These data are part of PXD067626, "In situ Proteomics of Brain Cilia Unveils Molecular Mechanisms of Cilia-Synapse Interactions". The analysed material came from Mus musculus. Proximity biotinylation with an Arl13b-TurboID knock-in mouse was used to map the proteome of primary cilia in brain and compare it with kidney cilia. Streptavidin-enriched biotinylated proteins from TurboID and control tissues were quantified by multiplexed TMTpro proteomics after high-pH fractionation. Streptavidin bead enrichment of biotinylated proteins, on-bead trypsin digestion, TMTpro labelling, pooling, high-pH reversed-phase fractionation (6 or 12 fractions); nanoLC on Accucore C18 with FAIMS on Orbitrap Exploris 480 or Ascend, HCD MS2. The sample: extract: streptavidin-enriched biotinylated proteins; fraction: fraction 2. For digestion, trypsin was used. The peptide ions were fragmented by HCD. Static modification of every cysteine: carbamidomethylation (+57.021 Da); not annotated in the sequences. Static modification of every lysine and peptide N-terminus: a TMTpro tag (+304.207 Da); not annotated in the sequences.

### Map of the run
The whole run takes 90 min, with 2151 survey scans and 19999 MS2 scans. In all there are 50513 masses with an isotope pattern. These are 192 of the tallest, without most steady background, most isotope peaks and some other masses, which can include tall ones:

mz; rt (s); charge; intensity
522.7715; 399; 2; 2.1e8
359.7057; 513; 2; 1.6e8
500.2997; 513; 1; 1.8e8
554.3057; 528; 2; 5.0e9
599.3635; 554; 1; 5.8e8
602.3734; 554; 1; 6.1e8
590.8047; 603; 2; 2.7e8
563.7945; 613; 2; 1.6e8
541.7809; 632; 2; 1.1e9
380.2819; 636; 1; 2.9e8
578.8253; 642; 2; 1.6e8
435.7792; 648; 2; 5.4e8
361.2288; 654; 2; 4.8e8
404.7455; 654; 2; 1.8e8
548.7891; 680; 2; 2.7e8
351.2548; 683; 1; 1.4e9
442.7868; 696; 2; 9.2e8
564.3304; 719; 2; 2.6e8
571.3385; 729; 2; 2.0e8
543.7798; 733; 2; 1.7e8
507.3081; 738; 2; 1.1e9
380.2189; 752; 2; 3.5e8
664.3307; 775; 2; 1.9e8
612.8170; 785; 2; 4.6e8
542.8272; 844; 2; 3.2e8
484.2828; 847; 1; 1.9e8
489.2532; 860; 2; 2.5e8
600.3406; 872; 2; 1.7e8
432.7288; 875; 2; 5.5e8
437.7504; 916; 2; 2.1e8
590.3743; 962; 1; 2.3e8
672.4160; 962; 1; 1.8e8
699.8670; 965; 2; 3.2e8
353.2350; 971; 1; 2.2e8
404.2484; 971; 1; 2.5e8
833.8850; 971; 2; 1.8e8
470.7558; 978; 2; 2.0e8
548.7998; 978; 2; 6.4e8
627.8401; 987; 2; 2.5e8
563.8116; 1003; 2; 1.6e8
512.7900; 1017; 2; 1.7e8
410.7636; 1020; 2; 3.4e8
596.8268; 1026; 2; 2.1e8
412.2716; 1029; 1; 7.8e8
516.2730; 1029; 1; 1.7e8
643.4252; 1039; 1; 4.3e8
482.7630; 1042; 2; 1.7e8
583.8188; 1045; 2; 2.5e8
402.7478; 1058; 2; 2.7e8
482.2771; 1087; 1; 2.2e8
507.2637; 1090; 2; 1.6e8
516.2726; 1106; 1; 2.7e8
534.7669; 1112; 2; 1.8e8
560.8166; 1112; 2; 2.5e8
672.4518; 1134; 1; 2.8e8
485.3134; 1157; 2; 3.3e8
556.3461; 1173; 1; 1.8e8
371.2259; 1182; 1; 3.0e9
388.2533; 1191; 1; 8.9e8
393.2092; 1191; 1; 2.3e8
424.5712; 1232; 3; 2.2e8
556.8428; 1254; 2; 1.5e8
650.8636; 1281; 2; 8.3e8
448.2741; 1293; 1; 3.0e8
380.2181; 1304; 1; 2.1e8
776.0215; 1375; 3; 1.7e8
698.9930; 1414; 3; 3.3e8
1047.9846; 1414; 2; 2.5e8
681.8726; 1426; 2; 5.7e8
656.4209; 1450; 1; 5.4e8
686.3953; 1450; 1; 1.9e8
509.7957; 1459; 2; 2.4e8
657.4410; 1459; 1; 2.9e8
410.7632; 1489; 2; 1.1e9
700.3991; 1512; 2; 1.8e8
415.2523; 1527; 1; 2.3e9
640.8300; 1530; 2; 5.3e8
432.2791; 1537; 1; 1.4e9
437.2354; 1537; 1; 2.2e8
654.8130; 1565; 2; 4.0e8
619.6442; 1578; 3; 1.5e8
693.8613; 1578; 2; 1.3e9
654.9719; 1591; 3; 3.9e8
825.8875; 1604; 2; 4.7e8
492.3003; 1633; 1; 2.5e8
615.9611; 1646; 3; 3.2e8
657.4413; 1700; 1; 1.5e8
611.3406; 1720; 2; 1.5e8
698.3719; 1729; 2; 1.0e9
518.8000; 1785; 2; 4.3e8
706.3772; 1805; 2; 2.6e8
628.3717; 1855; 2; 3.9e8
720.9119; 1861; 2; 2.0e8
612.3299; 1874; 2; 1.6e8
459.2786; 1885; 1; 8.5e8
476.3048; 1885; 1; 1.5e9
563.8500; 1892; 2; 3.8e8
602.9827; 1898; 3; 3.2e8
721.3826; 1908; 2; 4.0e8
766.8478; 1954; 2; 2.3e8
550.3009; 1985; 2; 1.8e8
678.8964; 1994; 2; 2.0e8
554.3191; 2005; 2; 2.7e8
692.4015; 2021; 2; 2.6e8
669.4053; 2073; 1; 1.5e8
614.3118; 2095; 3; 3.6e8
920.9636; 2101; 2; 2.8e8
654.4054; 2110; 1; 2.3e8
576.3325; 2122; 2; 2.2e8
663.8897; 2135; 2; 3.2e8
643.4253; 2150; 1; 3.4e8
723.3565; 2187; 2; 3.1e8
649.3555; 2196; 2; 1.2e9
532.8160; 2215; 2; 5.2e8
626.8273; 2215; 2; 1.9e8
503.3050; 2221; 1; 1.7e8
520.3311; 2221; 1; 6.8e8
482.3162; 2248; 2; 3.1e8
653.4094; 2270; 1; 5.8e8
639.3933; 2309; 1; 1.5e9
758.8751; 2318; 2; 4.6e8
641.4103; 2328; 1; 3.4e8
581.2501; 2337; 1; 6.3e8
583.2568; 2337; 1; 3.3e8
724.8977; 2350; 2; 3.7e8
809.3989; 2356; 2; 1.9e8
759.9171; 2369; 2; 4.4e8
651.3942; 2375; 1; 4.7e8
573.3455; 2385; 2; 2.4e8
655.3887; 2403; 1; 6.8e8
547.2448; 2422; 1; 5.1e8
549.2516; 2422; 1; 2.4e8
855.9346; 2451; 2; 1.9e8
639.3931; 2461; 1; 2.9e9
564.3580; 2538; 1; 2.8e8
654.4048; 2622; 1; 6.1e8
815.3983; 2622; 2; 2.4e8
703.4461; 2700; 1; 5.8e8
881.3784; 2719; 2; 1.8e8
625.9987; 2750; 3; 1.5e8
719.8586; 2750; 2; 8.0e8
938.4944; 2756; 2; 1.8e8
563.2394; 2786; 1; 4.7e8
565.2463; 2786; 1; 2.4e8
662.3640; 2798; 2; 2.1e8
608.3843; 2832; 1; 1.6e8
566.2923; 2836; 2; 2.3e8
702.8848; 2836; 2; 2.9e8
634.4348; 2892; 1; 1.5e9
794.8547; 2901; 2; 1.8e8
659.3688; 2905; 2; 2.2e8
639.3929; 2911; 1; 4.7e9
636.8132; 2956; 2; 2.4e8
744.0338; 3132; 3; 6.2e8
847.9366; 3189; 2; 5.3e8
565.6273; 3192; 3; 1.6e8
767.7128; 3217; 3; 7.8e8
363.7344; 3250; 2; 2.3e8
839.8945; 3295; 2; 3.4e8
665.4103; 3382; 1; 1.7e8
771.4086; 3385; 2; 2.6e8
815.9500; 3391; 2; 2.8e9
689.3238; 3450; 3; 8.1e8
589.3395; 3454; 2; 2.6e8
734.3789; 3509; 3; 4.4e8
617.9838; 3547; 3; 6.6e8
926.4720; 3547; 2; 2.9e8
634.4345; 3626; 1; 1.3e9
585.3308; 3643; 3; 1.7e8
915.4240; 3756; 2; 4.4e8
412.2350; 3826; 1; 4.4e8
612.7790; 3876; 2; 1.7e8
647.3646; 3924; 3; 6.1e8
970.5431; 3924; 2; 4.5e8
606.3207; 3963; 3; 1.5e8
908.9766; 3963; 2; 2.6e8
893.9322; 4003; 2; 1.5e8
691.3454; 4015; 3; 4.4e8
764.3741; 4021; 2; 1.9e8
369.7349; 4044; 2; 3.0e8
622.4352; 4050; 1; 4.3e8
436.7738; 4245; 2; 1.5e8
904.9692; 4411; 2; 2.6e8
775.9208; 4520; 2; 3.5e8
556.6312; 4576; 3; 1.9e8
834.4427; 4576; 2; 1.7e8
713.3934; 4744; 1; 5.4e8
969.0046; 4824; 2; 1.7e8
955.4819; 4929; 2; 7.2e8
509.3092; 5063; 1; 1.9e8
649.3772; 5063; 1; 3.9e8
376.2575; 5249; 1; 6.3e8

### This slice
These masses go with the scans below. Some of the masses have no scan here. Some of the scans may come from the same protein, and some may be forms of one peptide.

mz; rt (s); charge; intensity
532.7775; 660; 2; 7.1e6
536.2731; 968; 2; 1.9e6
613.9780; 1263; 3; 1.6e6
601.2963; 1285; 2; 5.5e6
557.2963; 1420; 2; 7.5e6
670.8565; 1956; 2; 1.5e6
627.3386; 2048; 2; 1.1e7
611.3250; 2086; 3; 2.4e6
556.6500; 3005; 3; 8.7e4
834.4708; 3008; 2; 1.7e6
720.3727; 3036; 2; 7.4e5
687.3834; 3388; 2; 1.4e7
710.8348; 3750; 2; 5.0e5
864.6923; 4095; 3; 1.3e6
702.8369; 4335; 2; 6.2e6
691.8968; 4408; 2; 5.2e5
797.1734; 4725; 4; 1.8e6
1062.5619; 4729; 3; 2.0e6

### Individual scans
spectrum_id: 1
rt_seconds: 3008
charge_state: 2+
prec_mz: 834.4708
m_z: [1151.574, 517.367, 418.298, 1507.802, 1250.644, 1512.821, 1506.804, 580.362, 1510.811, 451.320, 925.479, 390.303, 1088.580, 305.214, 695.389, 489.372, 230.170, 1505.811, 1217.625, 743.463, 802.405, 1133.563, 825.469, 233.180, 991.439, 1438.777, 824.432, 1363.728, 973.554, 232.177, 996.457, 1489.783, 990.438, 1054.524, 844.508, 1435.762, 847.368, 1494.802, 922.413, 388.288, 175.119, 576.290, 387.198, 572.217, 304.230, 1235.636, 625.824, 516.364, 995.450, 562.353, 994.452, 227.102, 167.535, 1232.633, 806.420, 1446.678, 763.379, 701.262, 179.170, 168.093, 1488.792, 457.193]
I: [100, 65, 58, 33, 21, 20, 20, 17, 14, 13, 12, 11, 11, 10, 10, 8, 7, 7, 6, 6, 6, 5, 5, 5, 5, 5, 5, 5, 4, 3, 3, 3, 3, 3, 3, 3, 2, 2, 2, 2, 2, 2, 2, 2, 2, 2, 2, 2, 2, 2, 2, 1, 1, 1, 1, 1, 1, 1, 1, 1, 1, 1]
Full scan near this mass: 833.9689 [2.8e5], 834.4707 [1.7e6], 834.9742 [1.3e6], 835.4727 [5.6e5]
Fragment ions: y1 (451.320), y2 (580.362), y3 (695.389), y4 (824.432), y5 (925.479), y6 (1054.524), y7 (1151.574), y7++ (576.290), y8 (1250.644), y8++ (625.824), b1 (418.298), b2 (517.367), b4 (743.463), b5 (844.508), b6 (973.554), b7 (1088.580), b8 (1217.625), y2-H2O (562.353), y4-H2O (806.420), y7-H2O (1133.563), y8-H2O (1232.633), a1 (390.303), a2 (489.372), precursor-H2O++ (825.469), int. PE (227.102), int. PETE (457.193), int. PETED (572.217), int. PETEDE (701.262), cleaved tag (305.214)
Interpretation: LVPETEDEK - 99%
Source protein: Cytosolic acyl coenzyme A thioester hydrolase (Acot7, Q91V12)

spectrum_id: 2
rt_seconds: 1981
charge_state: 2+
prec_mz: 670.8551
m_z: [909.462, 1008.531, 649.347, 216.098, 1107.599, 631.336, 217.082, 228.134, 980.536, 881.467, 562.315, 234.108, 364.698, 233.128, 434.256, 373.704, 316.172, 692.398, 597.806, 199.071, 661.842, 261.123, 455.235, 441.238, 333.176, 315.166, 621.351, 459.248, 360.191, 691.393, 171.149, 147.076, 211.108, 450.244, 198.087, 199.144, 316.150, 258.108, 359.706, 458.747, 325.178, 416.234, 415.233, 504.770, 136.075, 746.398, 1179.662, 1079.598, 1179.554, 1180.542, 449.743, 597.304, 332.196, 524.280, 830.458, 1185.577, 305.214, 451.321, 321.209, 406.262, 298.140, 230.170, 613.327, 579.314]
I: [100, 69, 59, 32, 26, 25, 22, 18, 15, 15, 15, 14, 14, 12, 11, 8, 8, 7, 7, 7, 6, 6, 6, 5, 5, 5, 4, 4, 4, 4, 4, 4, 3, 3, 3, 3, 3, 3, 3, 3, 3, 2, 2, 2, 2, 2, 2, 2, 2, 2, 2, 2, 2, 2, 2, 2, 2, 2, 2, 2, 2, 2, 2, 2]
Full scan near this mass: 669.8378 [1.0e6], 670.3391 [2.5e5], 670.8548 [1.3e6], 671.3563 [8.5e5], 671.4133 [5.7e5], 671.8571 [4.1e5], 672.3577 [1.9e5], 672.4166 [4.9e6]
Fragment ions: y2 (234.108), y3 (333.176), b1 (434.256), b2 (562.315), b3 (649.347), b4 (746.398), b5 (909.462), b6 (1008.531), b7 (1107.599), y2-H2O (216.098), y2-NH3 (217.082), y3-H2O (315.166), y3-NH3 (316.150), b3-H2O (631.336), a1 (406.262), a3 (621.351), a5 (881.467), a6 (980.536), a7 (1079.598), precursor-H2O++ (661.842), int. VV-CO (171.149), int. VV (199.144), int. VQ (228.134), int. PY-CO (233.128), int. PY (261.123), int. PYV (360.191), immonium Y (136.075), cleaved tag (305.214)
Interpretation: EQSPYVVQS - 99%
Source protein: Protein furry homolog (Fry, E9Q8I9)

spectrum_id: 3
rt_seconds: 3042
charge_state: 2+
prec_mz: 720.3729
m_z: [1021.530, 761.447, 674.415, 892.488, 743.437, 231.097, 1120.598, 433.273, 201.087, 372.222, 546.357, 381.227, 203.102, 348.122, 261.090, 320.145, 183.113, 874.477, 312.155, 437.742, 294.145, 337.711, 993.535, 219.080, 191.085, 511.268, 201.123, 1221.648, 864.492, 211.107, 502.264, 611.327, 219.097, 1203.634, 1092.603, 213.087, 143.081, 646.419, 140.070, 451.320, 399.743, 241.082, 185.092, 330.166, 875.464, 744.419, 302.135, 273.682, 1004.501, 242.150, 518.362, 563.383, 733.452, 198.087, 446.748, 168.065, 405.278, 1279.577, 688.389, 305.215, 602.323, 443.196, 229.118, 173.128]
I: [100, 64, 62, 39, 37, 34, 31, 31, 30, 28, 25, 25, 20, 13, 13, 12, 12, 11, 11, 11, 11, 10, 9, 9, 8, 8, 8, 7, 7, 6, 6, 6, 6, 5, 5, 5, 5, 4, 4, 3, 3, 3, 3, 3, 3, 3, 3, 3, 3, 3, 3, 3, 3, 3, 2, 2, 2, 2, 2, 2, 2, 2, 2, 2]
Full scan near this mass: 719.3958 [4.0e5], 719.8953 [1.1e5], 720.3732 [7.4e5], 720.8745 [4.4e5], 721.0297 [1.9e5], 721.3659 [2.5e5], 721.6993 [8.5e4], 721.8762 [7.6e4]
Fragment ions: y2 (219.097), y3 (320.145), b1 (433.273), b2 (546.357), b3 (674.415), b4 (761.447), b5 (892.488), b6 (1021.530), b7 (1120.598), b8 (1221.648), y2-H2O (201.087), y3-H2O (302.135), b4-H2O (743.437), b4-NH3 (744.419), b5-H2O (874.477), b5-NH3 (875.464), b6-NH3 (1004.501), b8-H2O (1203.634), a1 (405.278), a2 (518.362), a3 (646.419), a4 (733.452), a5 (864.492), a6 (993.535), a7 (1092.603), int. VT-CO (173.128), int. VT-H2O (183.113), int. SM-CO (191.085), int. VT (201.123), int. TE-CO (203.102), int. EV-H2O (211.107), int. TE-H2O (213.087), int. SM (219.080), int. EV (229.118), int. TE (231.097), int. LQ (242.150), int. ME (261.090), int. EVT-H2O (312.155), int. EVT (330.166), int. SME (348.122), cleaved tag (305.215)
Interpretation: QLQSMEVTEA - 99%
Source protein: Serine--tRNA ligase, cytoplasmic (Sars1, P26638)

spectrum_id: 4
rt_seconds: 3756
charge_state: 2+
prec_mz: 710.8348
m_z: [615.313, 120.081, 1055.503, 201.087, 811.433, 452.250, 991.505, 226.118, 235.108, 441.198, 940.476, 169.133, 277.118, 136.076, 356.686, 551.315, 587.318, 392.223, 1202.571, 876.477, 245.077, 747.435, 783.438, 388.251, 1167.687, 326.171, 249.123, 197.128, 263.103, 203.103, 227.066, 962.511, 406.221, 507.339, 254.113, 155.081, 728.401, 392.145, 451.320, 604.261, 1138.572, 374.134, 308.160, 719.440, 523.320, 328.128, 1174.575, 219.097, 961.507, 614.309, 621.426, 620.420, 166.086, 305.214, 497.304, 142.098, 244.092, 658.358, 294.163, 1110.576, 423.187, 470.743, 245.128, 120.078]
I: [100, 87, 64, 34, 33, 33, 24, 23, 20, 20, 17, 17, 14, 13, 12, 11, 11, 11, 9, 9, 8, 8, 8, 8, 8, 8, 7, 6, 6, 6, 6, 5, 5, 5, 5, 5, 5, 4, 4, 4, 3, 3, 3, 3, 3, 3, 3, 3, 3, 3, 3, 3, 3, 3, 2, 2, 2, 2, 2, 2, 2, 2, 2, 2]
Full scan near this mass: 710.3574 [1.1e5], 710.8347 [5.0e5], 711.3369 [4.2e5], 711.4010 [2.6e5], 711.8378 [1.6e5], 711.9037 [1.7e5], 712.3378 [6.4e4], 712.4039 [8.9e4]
Fragment ions: y2 (219.097), b1 (452.250), b2 (615.313), b4 (811.433), b5 (940.476), b6 (1055.503), b7 (1202.571), y2-H2O (201.087), b2-CH4SO (551.315), b4-CH4SO (747.435), b5-CH4SO (876.477), b6-CH4SO (991.505), b7-CH4SO (1138.572), a2 (587.318), a4 (783.438), a7 (1174.575), int. PV-CO (169.133), int. PV (197.128), int. ED-H2O (227.066), int. DF-CO (235.108), int. ED (245.077), int. FE-CO (249.123), int. DF (263.103), int. FE (277.118), int. PVE-H2O (308.160), int. PVE (326.171), int. EDF-H2O (374.134), int. EDF (392.145), int. PVED (441.198), immonium F (120.081), immonium Y (136.076), cleaved tag (305.214)
Interpretation: M[Oxidation]YPVEDFEA - 99%
Source protein: Protein furry homolog (Fry, E9Q8I9)

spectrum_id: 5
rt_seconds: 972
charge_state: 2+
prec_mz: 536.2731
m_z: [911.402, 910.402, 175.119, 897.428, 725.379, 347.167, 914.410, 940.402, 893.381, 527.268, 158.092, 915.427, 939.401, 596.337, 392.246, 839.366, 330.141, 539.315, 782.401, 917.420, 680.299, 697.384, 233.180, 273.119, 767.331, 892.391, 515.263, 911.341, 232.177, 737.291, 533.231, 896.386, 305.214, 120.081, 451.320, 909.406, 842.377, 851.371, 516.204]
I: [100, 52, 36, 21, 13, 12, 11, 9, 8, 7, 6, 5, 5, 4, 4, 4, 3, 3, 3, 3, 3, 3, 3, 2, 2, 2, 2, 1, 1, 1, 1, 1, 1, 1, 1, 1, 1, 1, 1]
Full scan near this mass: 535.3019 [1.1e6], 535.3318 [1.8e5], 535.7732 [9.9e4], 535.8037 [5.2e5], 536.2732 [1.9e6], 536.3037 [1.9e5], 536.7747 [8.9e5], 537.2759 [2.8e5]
Fragment ions: y1 (175.119), y3 (347.167), y5 (533.231), y6 (680.299), b1 (392.246), b2 (539.315), b3 (596.337), b4 (725.379), b5 (782.401), b6 (897.428), y1-NH3 (158.092), y2-NH3 (273.119), y3-NH3 (330.141), y5-NH3 (516.204), a4 (697.384), precursor-H2O++ (527.268), immonium F (120.081), cleaved tag (305.214)
Interpretation: SFGEGDR - 99%
Source protein: Protein furry homolog (Fry, E9Q8I9)

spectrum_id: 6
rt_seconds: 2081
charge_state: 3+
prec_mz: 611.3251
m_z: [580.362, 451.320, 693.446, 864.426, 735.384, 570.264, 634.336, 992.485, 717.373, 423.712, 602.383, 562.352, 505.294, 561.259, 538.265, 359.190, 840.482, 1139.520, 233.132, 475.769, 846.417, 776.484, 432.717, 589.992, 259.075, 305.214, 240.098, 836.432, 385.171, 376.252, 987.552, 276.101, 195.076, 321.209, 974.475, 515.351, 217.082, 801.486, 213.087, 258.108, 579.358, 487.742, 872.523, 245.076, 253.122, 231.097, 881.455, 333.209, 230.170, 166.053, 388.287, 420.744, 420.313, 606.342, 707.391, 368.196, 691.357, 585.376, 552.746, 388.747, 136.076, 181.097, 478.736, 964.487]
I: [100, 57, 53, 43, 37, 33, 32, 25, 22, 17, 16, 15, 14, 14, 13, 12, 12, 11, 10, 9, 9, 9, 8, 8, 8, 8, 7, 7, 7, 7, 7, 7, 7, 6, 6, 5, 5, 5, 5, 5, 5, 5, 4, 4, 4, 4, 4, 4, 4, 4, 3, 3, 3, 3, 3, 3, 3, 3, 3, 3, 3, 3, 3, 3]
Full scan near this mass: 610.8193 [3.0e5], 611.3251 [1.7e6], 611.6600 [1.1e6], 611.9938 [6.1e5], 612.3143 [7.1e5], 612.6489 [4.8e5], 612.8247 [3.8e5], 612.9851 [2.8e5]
Fragment ions: y1 (451.320), y2 (580.362), y3 (693.446), y4 (840.482), y4++ (420.744), b1 (376.252), b2 (505.294), b3 (634.336), b4 (735.384), b5 (864.426), b6 (992.485), b7 (1139.520), y2-H2O (562.352), y4-CH4SO (776.484), y4-CH4SO++ (388.747), y5-H2O++ (475.769), b4-H2O (717.373), b5-H2O (846.417), b6-H2O (974.475), a3 (606.342), a4 (707.391), a5 (836.432), a6 (964.487), precursor-CH4SO+++ (589.992), int. ET-H2O (213.087), int. ET (231.097), int. EQ-H2O (240.098), int. EQ (258.108), int. QM[Oxidation] (276.101), cleaved tag (305.214)
Interpretation: AEETEQM[Oxidation]IEK - 99%
Source protein: Synaptic vesicle membrane protein VAT-1 homolog-like (Vat1l, Q80TB8)

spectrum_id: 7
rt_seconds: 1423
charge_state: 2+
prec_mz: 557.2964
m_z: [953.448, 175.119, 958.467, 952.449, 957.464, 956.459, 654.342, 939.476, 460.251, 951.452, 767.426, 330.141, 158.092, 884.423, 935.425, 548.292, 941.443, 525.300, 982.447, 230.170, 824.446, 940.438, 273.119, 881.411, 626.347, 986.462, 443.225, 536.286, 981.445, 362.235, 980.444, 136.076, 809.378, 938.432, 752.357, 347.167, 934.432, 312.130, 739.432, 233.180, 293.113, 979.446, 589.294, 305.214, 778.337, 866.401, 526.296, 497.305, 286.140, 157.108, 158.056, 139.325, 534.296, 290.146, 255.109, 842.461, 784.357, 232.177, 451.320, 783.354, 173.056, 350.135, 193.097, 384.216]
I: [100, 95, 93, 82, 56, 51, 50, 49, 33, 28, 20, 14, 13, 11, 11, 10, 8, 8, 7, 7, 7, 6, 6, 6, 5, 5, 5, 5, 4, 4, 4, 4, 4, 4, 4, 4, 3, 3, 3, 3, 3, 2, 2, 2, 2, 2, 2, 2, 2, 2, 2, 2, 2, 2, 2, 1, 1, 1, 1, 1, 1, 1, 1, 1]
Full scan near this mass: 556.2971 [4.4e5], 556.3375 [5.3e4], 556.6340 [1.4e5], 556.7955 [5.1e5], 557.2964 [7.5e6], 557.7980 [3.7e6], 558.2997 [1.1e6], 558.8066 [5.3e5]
Fragment ions: y1 (175.119), y2 (290.146), y3 (347.167), y4 (460.251), y5 (589.294), y6 (752.357), b1 (362.235), b2 (525.300), b3 (654.342), b4 (767.426), b5 (824.446), b6 (939.476), y1-H2O (157.108), y1-NH3 (158.092), y2-NH3 (273.119), y3-NH3 (330.141), y4-NH3 (443.225), a2 (497.305), a3 (626.347), a4 (739.432), precursor-H2O++ (548.292), int. IGD (286.140), immonium Y (136.076), cleaved tag (305.214)
Interpretation: GYEIGDR - 99%
Source protein: Synaptic vesicle membrane protein VAT-1 homolog-like (Vat1l, Q80TB8)

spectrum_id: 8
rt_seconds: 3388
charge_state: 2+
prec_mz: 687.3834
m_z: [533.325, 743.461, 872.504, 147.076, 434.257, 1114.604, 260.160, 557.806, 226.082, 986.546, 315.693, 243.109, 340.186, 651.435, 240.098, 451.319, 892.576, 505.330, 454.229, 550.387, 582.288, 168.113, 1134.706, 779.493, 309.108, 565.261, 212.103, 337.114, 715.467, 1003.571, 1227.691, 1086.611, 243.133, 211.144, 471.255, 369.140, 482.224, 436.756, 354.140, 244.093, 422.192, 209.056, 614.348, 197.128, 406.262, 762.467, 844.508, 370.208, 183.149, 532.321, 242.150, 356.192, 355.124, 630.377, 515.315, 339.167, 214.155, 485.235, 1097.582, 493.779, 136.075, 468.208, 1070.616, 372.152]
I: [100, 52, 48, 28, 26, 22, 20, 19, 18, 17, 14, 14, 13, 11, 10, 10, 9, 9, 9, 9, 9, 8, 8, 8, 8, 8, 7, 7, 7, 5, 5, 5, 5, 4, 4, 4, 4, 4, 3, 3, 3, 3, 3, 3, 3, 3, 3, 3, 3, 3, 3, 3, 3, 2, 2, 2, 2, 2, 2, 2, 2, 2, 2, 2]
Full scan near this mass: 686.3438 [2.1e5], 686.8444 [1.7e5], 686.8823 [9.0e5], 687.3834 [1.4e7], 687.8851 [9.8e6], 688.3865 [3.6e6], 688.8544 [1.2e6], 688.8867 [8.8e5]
Fragment ions: y1 (147.076), y2 (260.160), b1 (434.257), b2 (533.325), b3 (630.377), b4 (743.461), b5 (872.504), b6 (986.546), b7 (1114.604), b8 (1227.691), y2-H2O (242.150), y2-NH3 (243.133), y3-H2O (370.208), y4-NH3 (485.235), b2-H2O (515.315), b7-NH3 (1097.582), a1 (406.262), a2 (505.330), a4 (715.467), a5 (844.508), a7 (1086.611), int. PL-CO (183.149), int. VP (197.128), int. PL (211.144), int. EN-H2O (226.082), int. NQ (243.109), int. EN (244.093), int. PLE (340.186), int. ENQ-H2O (354.140), int. NQL (356.192), int. ENQ (372.152), int. PLEN (454.229), int. PLENQ (582.288)
Interpretation: EVPLENQLQ - 99%
Source protein: Serine--tRNA ligase, cytoplasmic (Sars1, P26638)

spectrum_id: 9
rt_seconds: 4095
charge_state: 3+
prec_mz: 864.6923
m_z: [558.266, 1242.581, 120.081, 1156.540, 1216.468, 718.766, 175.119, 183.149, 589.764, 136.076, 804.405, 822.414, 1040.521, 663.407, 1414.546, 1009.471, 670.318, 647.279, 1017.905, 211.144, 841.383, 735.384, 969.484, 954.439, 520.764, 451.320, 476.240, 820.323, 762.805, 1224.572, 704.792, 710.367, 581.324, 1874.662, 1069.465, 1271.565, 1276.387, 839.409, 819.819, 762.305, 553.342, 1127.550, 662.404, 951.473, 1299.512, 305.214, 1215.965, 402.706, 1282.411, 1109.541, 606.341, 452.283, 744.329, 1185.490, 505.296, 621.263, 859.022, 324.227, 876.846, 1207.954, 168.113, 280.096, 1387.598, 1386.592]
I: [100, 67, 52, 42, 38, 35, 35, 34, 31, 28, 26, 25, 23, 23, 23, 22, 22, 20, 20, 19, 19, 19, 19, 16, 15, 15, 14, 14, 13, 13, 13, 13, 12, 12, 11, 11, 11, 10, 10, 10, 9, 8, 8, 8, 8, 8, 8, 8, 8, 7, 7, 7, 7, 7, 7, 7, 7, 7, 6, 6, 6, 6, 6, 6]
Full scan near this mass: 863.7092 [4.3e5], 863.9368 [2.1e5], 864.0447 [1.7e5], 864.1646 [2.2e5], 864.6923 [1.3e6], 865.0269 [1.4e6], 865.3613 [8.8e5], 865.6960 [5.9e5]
Fragment ions: y1 (175.119), y4 (558.266), y6 (744.329), y7 (841.383), y9 (1009.471), y10 (1156.540), y11++ (647.279), y12++ (704.792), y13++ (762.305), y14++ (819.819), b1 (452.283), b2 (581.324), b3 (710.367), b4 (839.409), b5 (954.439), b6 (1069.465), b8 (1299.512), precursor-NH3+++ (859.022), immonium F (120.081), immonium Y (136.076), cleaved tag (305.214), y13++ M+1 (762.805), y14++ M+1 (820.323)
Interpretation: FEEEDDDDDFPAPADGYYR with a sodium ion in place of a proton (+21.982 Da) (unlocalised) - 90%
Source protein: Synaptic vesicle glycoprotein 2A (Sv2a, Q9JIS5)

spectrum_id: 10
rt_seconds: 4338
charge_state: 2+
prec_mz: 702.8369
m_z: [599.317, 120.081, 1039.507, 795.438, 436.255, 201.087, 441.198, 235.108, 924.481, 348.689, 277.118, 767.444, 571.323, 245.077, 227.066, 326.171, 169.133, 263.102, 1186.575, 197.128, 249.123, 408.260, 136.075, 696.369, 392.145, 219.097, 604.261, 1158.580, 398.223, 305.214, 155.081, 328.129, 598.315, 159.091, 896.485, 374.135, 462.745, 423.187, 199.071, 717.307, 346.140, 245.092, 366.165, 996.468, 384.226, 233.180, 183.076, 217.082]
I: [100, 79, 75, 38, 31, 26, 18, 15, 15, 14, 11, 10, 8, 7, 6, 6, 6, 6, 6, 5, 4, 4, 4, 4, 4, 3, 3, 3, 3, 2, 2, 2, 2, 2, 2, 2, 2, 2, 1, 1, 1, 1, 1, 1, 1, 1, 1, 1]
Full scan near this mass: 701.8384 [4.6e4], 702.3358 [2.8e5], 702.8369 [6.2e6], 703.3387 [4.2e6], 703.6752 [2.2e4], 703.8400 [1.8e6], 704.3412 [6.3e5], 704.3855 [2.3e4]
Against scan 4, the neutral mass is about 16.00 Da lighter. Shared peaks include that scan's y2. Shifted by that mass: scan 4's b1 to 436.255, b2 to 599.317, b4 to 795.438, b5 to 924.481, b6 to 1039.507.
Fragment ions: y2 (219.097), y3 (366.165), b1 (436.255), b2 (599.317), b3 (696.369), b4 (795.438), b5 (924.481), b6 (1039.507), b7 (1186.575), y2-H2O (201.087), a1 (408.260), a2 (571.323), a4 (767.444), a5 (896.485), a7 (1158.580), int. PV-CO (169.133), int. PV (197.128), int. ED-CO (217.082), int. ED-H2O (227.066), int. DF-CO (235.108), int. ED (245.077), int. FE-CO (249.123), int. DF (263.102), int. FE (277.118), int. PVE (326.171), int. EDF-H2O (374.135), int. EDF (392.145), int. PVED (441.198), int. PVEDFE (717.307), immonium F (120.081), immonium Y (136.075), cleaved tag (305.214)
Interpretation: MYPVEDFEA - 99%
Source protein: Protein furry homolog (Fry, E9Q8I9)

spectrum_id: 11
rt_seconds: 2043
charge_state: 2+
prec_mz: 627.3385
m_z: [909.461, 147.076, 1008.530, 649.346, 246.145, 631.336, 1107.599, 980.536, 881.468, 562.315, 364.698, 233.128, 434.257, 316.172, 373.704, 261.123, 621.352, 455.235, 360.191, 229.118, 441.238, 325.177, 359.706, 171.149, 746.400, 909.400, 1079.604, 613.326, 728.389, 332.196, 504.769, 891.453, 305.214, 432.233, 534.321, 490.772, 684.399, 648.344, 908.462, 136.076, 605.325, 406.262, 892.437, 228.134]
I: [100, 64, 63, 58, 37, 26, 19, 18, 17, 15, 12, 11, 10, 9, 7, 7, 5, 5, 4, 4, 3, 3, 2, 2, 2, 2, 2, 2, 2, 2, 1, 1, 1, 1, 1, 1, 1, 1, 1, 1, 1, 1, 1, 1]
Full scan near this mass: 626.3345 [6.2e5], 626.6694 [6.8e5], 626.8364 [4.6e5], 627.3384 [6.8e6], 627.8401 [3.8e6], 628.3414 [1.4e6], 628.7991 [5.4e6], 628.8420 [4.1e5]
Relative to scan 2, the neutral mass is about 87.03 Da lighter. Shared peaks include scan 2's b1, b2, b3, b4, b5, b6 and b7. Shifted by that mass: scan 2's y2 to 147.076 (y1 here), y3 to 246.145 (y2 here).
Fragment ions: y1 (147.076), y2 (246.145), y5 (605.325), b1 (434.257), b2 (562.315), b3 (649.346), b4 (746.400), b5 (909.461), b6 (1008.530), b7 (1107.599), y2-H2O (228.134), y2-NH3 (229.118), b3-H2O (631.336), b4-H2O (728.389), b5-H2O (891.453), b5-NH3 (892.437), a1 (406.262), a2 (534.321), a3 (621.352), a5 (881.468), a6 (980.536), a7 (1079.604), int. PY-CO (233.128), int. PY (261.123), int. PYV (360.191), immonium Y (136.076), cleaved tag (305.214)
Interpretation: EQSPYVVQ - 99%
Source protein: Protein furry homolog (Fry, E9Q8I9)

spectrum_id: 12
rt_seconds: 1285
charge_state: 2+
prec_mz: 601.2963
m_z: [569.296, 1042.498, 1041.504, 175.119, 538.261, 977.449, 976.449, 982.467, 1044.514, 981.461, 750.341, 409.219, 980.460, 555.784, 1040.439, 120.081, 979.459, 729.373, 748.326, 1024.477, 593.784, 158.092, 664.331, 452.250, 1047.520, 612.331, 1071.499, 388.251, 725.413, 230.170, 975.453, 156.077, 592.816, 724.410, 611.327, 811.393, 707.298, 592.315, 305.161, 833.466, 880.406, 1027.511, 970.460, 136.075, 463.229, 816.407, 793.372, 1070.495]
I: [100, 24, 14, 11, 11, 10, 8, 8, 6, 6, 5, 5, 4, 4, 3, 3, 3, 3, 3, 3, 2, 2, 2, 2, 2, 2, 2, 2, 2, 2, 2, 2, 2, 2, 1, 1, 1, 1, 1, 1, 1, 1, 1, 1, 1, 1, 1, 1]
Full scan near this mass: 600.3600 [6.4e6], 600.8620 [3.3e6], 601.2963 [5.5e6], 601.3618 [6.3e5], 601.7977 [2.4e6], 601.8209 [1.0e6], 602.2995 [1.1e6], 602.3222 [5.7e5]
Fragment ions: y1 (175.119), y3 (409.219), y4 (538.261), y6 (750.341), b1 (452.250), b3 (664.331), b4 (793.372), b5 (880.406), y1-NH3 (158.092), y2-NH3 (305.161), b4-CH4SO (729.373), b5-CH4SO (816.407), precursor-CH4SO++ (569.296), immonium F (120.081)
Interpretation: M[Oxidation]PDESFR - 99%
Source protein: Plasma membrane calcium-transporting ATPase 2 (Atp2b2, Q9R0K7)

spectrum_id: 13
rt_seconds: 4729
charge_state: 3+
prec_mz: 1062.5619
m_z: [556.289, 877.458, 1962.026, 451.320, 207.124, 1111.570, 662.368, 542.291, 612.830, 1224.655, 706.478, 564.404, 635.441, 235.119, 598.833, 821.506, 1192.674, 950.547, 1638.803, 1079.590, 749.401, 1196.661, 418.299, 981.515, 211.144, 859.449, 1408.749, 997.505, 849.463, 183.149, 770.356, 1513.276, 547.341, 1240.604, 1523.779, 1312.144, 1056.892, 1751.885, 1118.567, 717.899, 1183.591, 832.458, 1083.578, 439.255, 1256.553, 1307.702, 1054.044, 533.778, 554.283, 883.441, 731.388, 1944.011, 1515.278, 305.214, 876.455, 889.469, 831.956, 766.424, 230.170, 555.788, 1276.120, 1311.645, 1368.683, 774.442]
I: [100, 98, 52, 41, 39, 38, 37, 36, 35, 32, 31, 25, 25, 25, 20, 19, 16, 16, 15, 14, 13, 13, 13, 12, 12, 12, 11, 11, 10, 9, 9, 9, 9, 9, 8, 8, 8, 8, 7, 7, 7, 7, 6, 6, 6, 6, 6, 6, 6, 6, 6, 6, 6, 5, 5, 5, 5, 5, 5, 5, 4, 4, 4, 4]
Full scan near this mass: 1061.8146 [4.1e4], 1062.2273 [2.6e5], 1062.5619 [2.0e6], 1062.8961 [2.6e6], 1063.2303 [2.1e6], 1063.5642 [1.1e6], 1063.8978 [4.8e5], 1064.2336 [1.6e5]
Fragment ions: y1 (451.320), y2 (564.404), y3 (635.441), y4 (706.478), y5 (821.506), y6 (950.547), y7 (1079.590), y8 (1192.674), y9 (1307.702), y10 (1408.749), y11 (1523.779), y12 (1638.803), y13 (1751.885), y13++ (876.455), y15 (1962.026), y15++ (981.515), b1 (418.299), b2 (547.341), b3 (662.368), b4 (749.401), b5 (877.458), b7 (1111.570), b7++ (556.289), b8 (1224.655), b8++ (612.830), b10++ (717.899), b11++ (774.442), b12++ (831.956), b13++ (889.469), b15++ (997.505), b16++ (1054.044), b17++ (1118.567), b19++ (1240.604), b20++ (1276.120), b21++ (1311.645), y15-H2O (1944.011), b4-H2O (731.388), b5-H2O (859.449), a5 (849.463), a7 (1083.578), a8 (1196.661), precursor-NH3+++ (1056.892), int. IP-CO (183.149), int. PH-CO (207.124), int. IP (211.144), int. PH (235.119), int. PLID (439.255), int. PLIDD (554.283), cleaved tag (305.214), b12++ M+1 (832.458), b21++ M+1 (1312.144)
Interpretation: IEDSQPHIPLIDDTDLEEDAALK - 99%
Source protein: Plasma membrane calcium-transporting ATPase 2 (Atp2b2, Q9R0K7)

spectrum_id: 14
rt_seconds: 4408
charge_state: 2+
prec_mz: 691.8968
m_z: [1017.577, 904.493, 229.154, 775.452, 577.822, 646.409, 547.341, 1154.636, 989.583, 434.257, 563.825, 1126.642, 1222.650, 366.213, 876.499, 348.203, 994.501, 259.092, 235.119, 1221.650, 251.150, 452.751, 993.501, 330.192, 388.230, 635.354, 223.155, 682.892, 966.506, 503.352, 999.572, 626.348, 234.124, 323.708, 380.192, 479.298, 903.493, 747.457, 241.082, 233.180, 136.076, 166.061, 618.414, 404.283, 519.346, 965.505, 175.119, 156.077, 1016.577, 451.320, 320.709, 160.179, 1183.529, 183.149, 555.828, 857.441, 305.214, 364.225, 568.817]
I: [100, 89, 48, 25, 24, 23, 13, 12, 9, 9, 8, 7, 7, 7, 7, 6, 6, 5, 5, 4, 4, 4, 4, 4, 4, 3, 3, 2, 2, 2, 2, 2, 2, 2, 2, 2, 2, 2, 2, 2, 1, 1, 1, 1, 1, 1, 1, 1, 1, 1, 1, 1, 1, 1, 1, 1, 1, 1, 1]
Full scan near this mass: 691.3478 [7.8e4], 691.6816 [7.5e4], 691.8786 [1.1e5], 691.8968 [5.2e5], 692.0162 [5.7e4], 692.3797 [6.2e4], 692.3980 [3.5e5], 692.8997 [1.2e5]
Fragment ions: y2 (229.154), y3 (366.213), y4 (479.298), b1 (434.257), b2 (547.341), b3 (646.409), b4 (775.452), b5 (904.493), b6 (1017.577), b7 (1154.636), b7++ (577.822), b8++ (626.348), y3-H2O (348.203), b6-H2O (999.572), b7-H2O++ (568.817), a2 (519.346), a3 (618.414), a4 (747.457), a5 (876.499), a6 (989.583), a7 (1126.642), precursor-H2O++ (682.892), int. LH-CO (223.155), int. HP (235.119), int. EE-H2O (241.082), int. LH (251.150), int. EE (259.092), int. ELH (380.192), cleaved tag (305.214)
Interpretation: ELVEELHPL - 99%
Source protein: Protein furry homolog (Fry, E9Q8I9)

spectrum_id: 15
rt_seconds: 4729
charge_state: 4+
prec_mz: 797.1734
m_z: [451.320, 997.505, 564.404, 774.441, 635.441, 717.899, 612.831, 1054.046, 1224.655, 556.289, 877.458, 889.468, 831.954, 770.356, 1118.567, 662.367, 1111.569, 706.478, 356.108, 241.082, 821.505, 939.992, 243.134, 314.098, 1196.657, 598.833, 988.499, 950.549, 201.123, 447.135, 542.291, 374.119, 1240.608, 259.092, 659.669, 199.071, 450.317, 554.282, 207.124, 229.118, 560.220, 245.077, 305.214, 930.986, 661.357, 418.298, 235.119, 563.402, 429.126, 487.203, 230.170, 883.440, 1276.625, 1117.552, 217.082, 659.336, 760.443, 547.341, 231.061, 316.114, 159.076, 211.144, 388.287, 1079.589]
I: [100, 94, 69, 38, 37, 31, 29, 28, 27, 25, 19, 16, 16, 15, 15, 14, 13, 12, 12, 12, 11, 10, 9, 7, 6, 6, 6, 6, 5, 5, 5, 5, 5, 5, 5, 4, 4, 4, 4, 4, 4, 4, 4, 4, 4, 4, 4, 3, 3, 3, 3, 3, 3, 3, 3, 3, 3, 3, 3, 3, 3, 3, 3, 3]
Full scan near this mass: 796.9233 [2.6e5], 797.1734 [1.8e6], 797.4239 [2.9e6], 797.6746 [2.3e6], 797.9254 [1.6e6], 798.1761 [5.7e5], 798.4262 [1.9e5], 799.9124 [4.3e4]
The same neutral mass as scan 13, at another charge and at about the same time. Shared peaks include scan 13's b19++, y1, y2, y3, y4, y5, y6 and y7.
Fragment ions: y1 (451.320), y2 (564.404), y3 (635.441), y4 (706.478), y5 (821.505), y6 (950.549), y7 (1079.589), b1 (418.298), b2 (547.341), b3 (662.367), b5 (877.458), b7 (1111.569), b7++ (556.289), b8 (1224.655), b8++ (612.831), b9++ (661.357), b10++ (717.899), b11++ (774.441), b12++ (831.954), b13++ (889.468), b14++ (939.992), b15++ (997.505), b16++ (1054.046), b17++ (1118.567), b19++ (1240.608), b14-H2O++ (930.986), b15-H2O++ (988.499), a8 (1196.657), int. DT-H2O (199.071), int. ID-CO (201.123), int. PH-CO (207.124), int. IP (211.144), int. DT (217.082), int. ID (229.118), int. DD (231.061), int. PH (235.119), int. EE-H2O (241.082), int. LE (243.134), int. ED (245.077), int. EE (259.092), int. EDA (316.114), int. EED-H2O (356.108), int. EED (374.119), int. DDTD (447.135), int. DLEE (487.203), int. PLIDD (554.282), cleaved tag (305.214)
Interpretation: IEDSQPHIPLIDDTDLEEDAALK - 99%
Source protein: Plasma membrane calcium-transporting ATPase 2 (Atp2b2, Q9R0K7)

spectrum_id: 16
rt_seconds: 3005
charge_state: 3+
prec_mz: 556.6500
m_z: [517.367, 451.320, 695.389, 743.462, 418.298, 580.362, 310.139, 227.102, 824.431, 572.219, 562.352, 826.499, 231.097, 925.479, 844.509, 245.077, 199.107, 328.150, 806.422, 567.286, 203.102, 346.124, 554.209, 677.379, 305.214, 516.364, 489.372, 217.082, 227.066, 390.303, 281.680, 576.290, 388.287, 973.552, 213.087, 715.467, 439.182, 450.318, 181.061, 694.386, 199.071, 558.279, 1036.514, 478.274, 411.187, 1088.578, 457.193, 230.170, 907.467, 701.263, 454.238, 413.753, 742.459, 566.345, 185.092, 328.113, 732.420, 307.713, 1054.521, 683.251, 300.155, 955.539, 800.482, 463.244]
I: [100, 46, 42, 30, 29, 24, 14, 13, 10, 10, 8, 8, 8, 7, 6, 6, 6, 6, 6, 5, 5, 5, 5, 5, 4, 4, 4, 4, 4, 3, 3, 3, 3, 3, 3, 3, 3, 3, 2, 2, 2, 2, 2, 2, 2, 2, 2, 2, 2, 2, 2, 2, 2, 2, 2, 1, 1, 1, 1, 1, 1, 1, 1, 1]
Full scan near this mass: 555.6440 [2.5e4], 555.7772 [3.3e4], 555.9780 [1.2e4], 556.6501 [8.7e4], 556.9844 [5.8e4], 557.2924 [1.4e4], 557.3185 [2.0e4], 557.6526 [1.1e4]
Same neutral mass as scan 1, in a different charge state and at about the same time. Recurring here: that scan's b7, y1, y2, y3, y4, y5, y6 and y7++.
Fragment ions: y1 (451.320), y2 (580.362), y3 (695.389), y4 (824.431), y5 (925.479), y5++ (463.244), y6 (1054.521), y7++ (576.290), b1 (418.298), b2 (517.367), b4 (743.462), b5 (844.509), b6 (973.552), b7 (1088.578), y2-H2O (562.352), y2-H2O++ (281.680), y3-H2O (677.379), y4-H2O (806.422), y5-H2O (907.467), y5-H2O++ (454.238), y6-H2O (1036.514), y7-H2O++ (567.286), b5-H2O (826.499), b6-H2O (955.539), a1 (390.303), a2 (489.372), a4 (715.467), int. PE-CO (199.107), int. ET-CO (203.102), int. ET-H2O (213.087), int. ED-CO (217.082), int. ED-H2O (227.066), int. PE (227.102), int. ET (231.097), int. ED (245.077), int. PET-H2O (310.139), int. TED-H2O (328.113), int. PET (328.150), int. TED (346.124), int. PETE (457.193), int. PETED (572.219), int. PETEDE (701.263), cleaved tag (305.214)
Interpretation: LVPETEDEK - 99%
Source protein: Cytosolic acyl coenzyme A thioester hydrolase (Acot7, Q91V12)

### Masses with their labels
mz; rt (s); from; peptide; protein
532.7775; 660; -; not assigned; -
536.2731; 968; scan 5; SFGEGDR; Fry
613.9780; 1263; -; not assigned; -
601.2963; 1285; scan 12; M[Oxidation]PDESFR; Atp2b2
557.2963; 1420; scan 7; GYEIGDR; Vat1l
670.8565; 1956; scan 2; EQSPYVVQS; Fry
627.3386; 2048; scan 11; EQSPYVVQ; Fry
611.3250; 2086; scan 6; AEETEQM[Oxidation]IEK; Vat1l
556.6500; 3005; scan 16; LVPETEDEK; Acot7
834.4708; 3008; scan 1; LVPETEDEK; Acot7
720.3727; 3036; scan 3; QLQSMEVTEA; Sars1
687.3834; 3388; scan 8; EVPLENQLQ; Sars1
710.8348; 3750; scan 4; M[Oxidation]YPVEDFEA; Fry
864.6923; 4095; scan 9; FEEEDDDDDFPAPADGYYR with a sodium ion in place of a proton (+21.982 Da); the site is not settled; Sv2a
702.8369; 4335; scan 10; MYPVEDFEA; Fry
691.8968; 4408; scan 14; ELVEELHPL; Fry
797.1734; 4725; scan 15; IEDSQPHIPLIDDTDLEEDAALK; Atp2b2
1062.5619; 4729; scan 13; IEDSQPHIPLIDDTDLEEDAALK; Atp2b2

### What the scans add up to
- Scans 2, 4, 5, 10, 11 and 14: 5 peptides of Protein furry homolog (Fry, E9Q8I9). These scans cover residues 258-266, 281-289, 1000-1008 and 2656-2662 of its 3020 residues.
- Scans 3 and 8: 2 peptides of Serine--tRNA ligase, cytoplasmic (Sars1, P26638). These scans cover residues 497-512 of its 512 residues.
- Scans 6 and 7: 2 peptides of Synaptic vesicle membrane protein VAT-1 homolog-like (Vat1l, Q80TB8). These scans cover residues 9-18 and 117-123 of its 417 residues.
- Scans 12, 13 and 15: 2 peptides of Plasma membrane calcium-transporting ATPase 2 (Atp2b2, Q9R0K7). These scans cover residues 570-576 and 1130-1152 of its 1198 residues.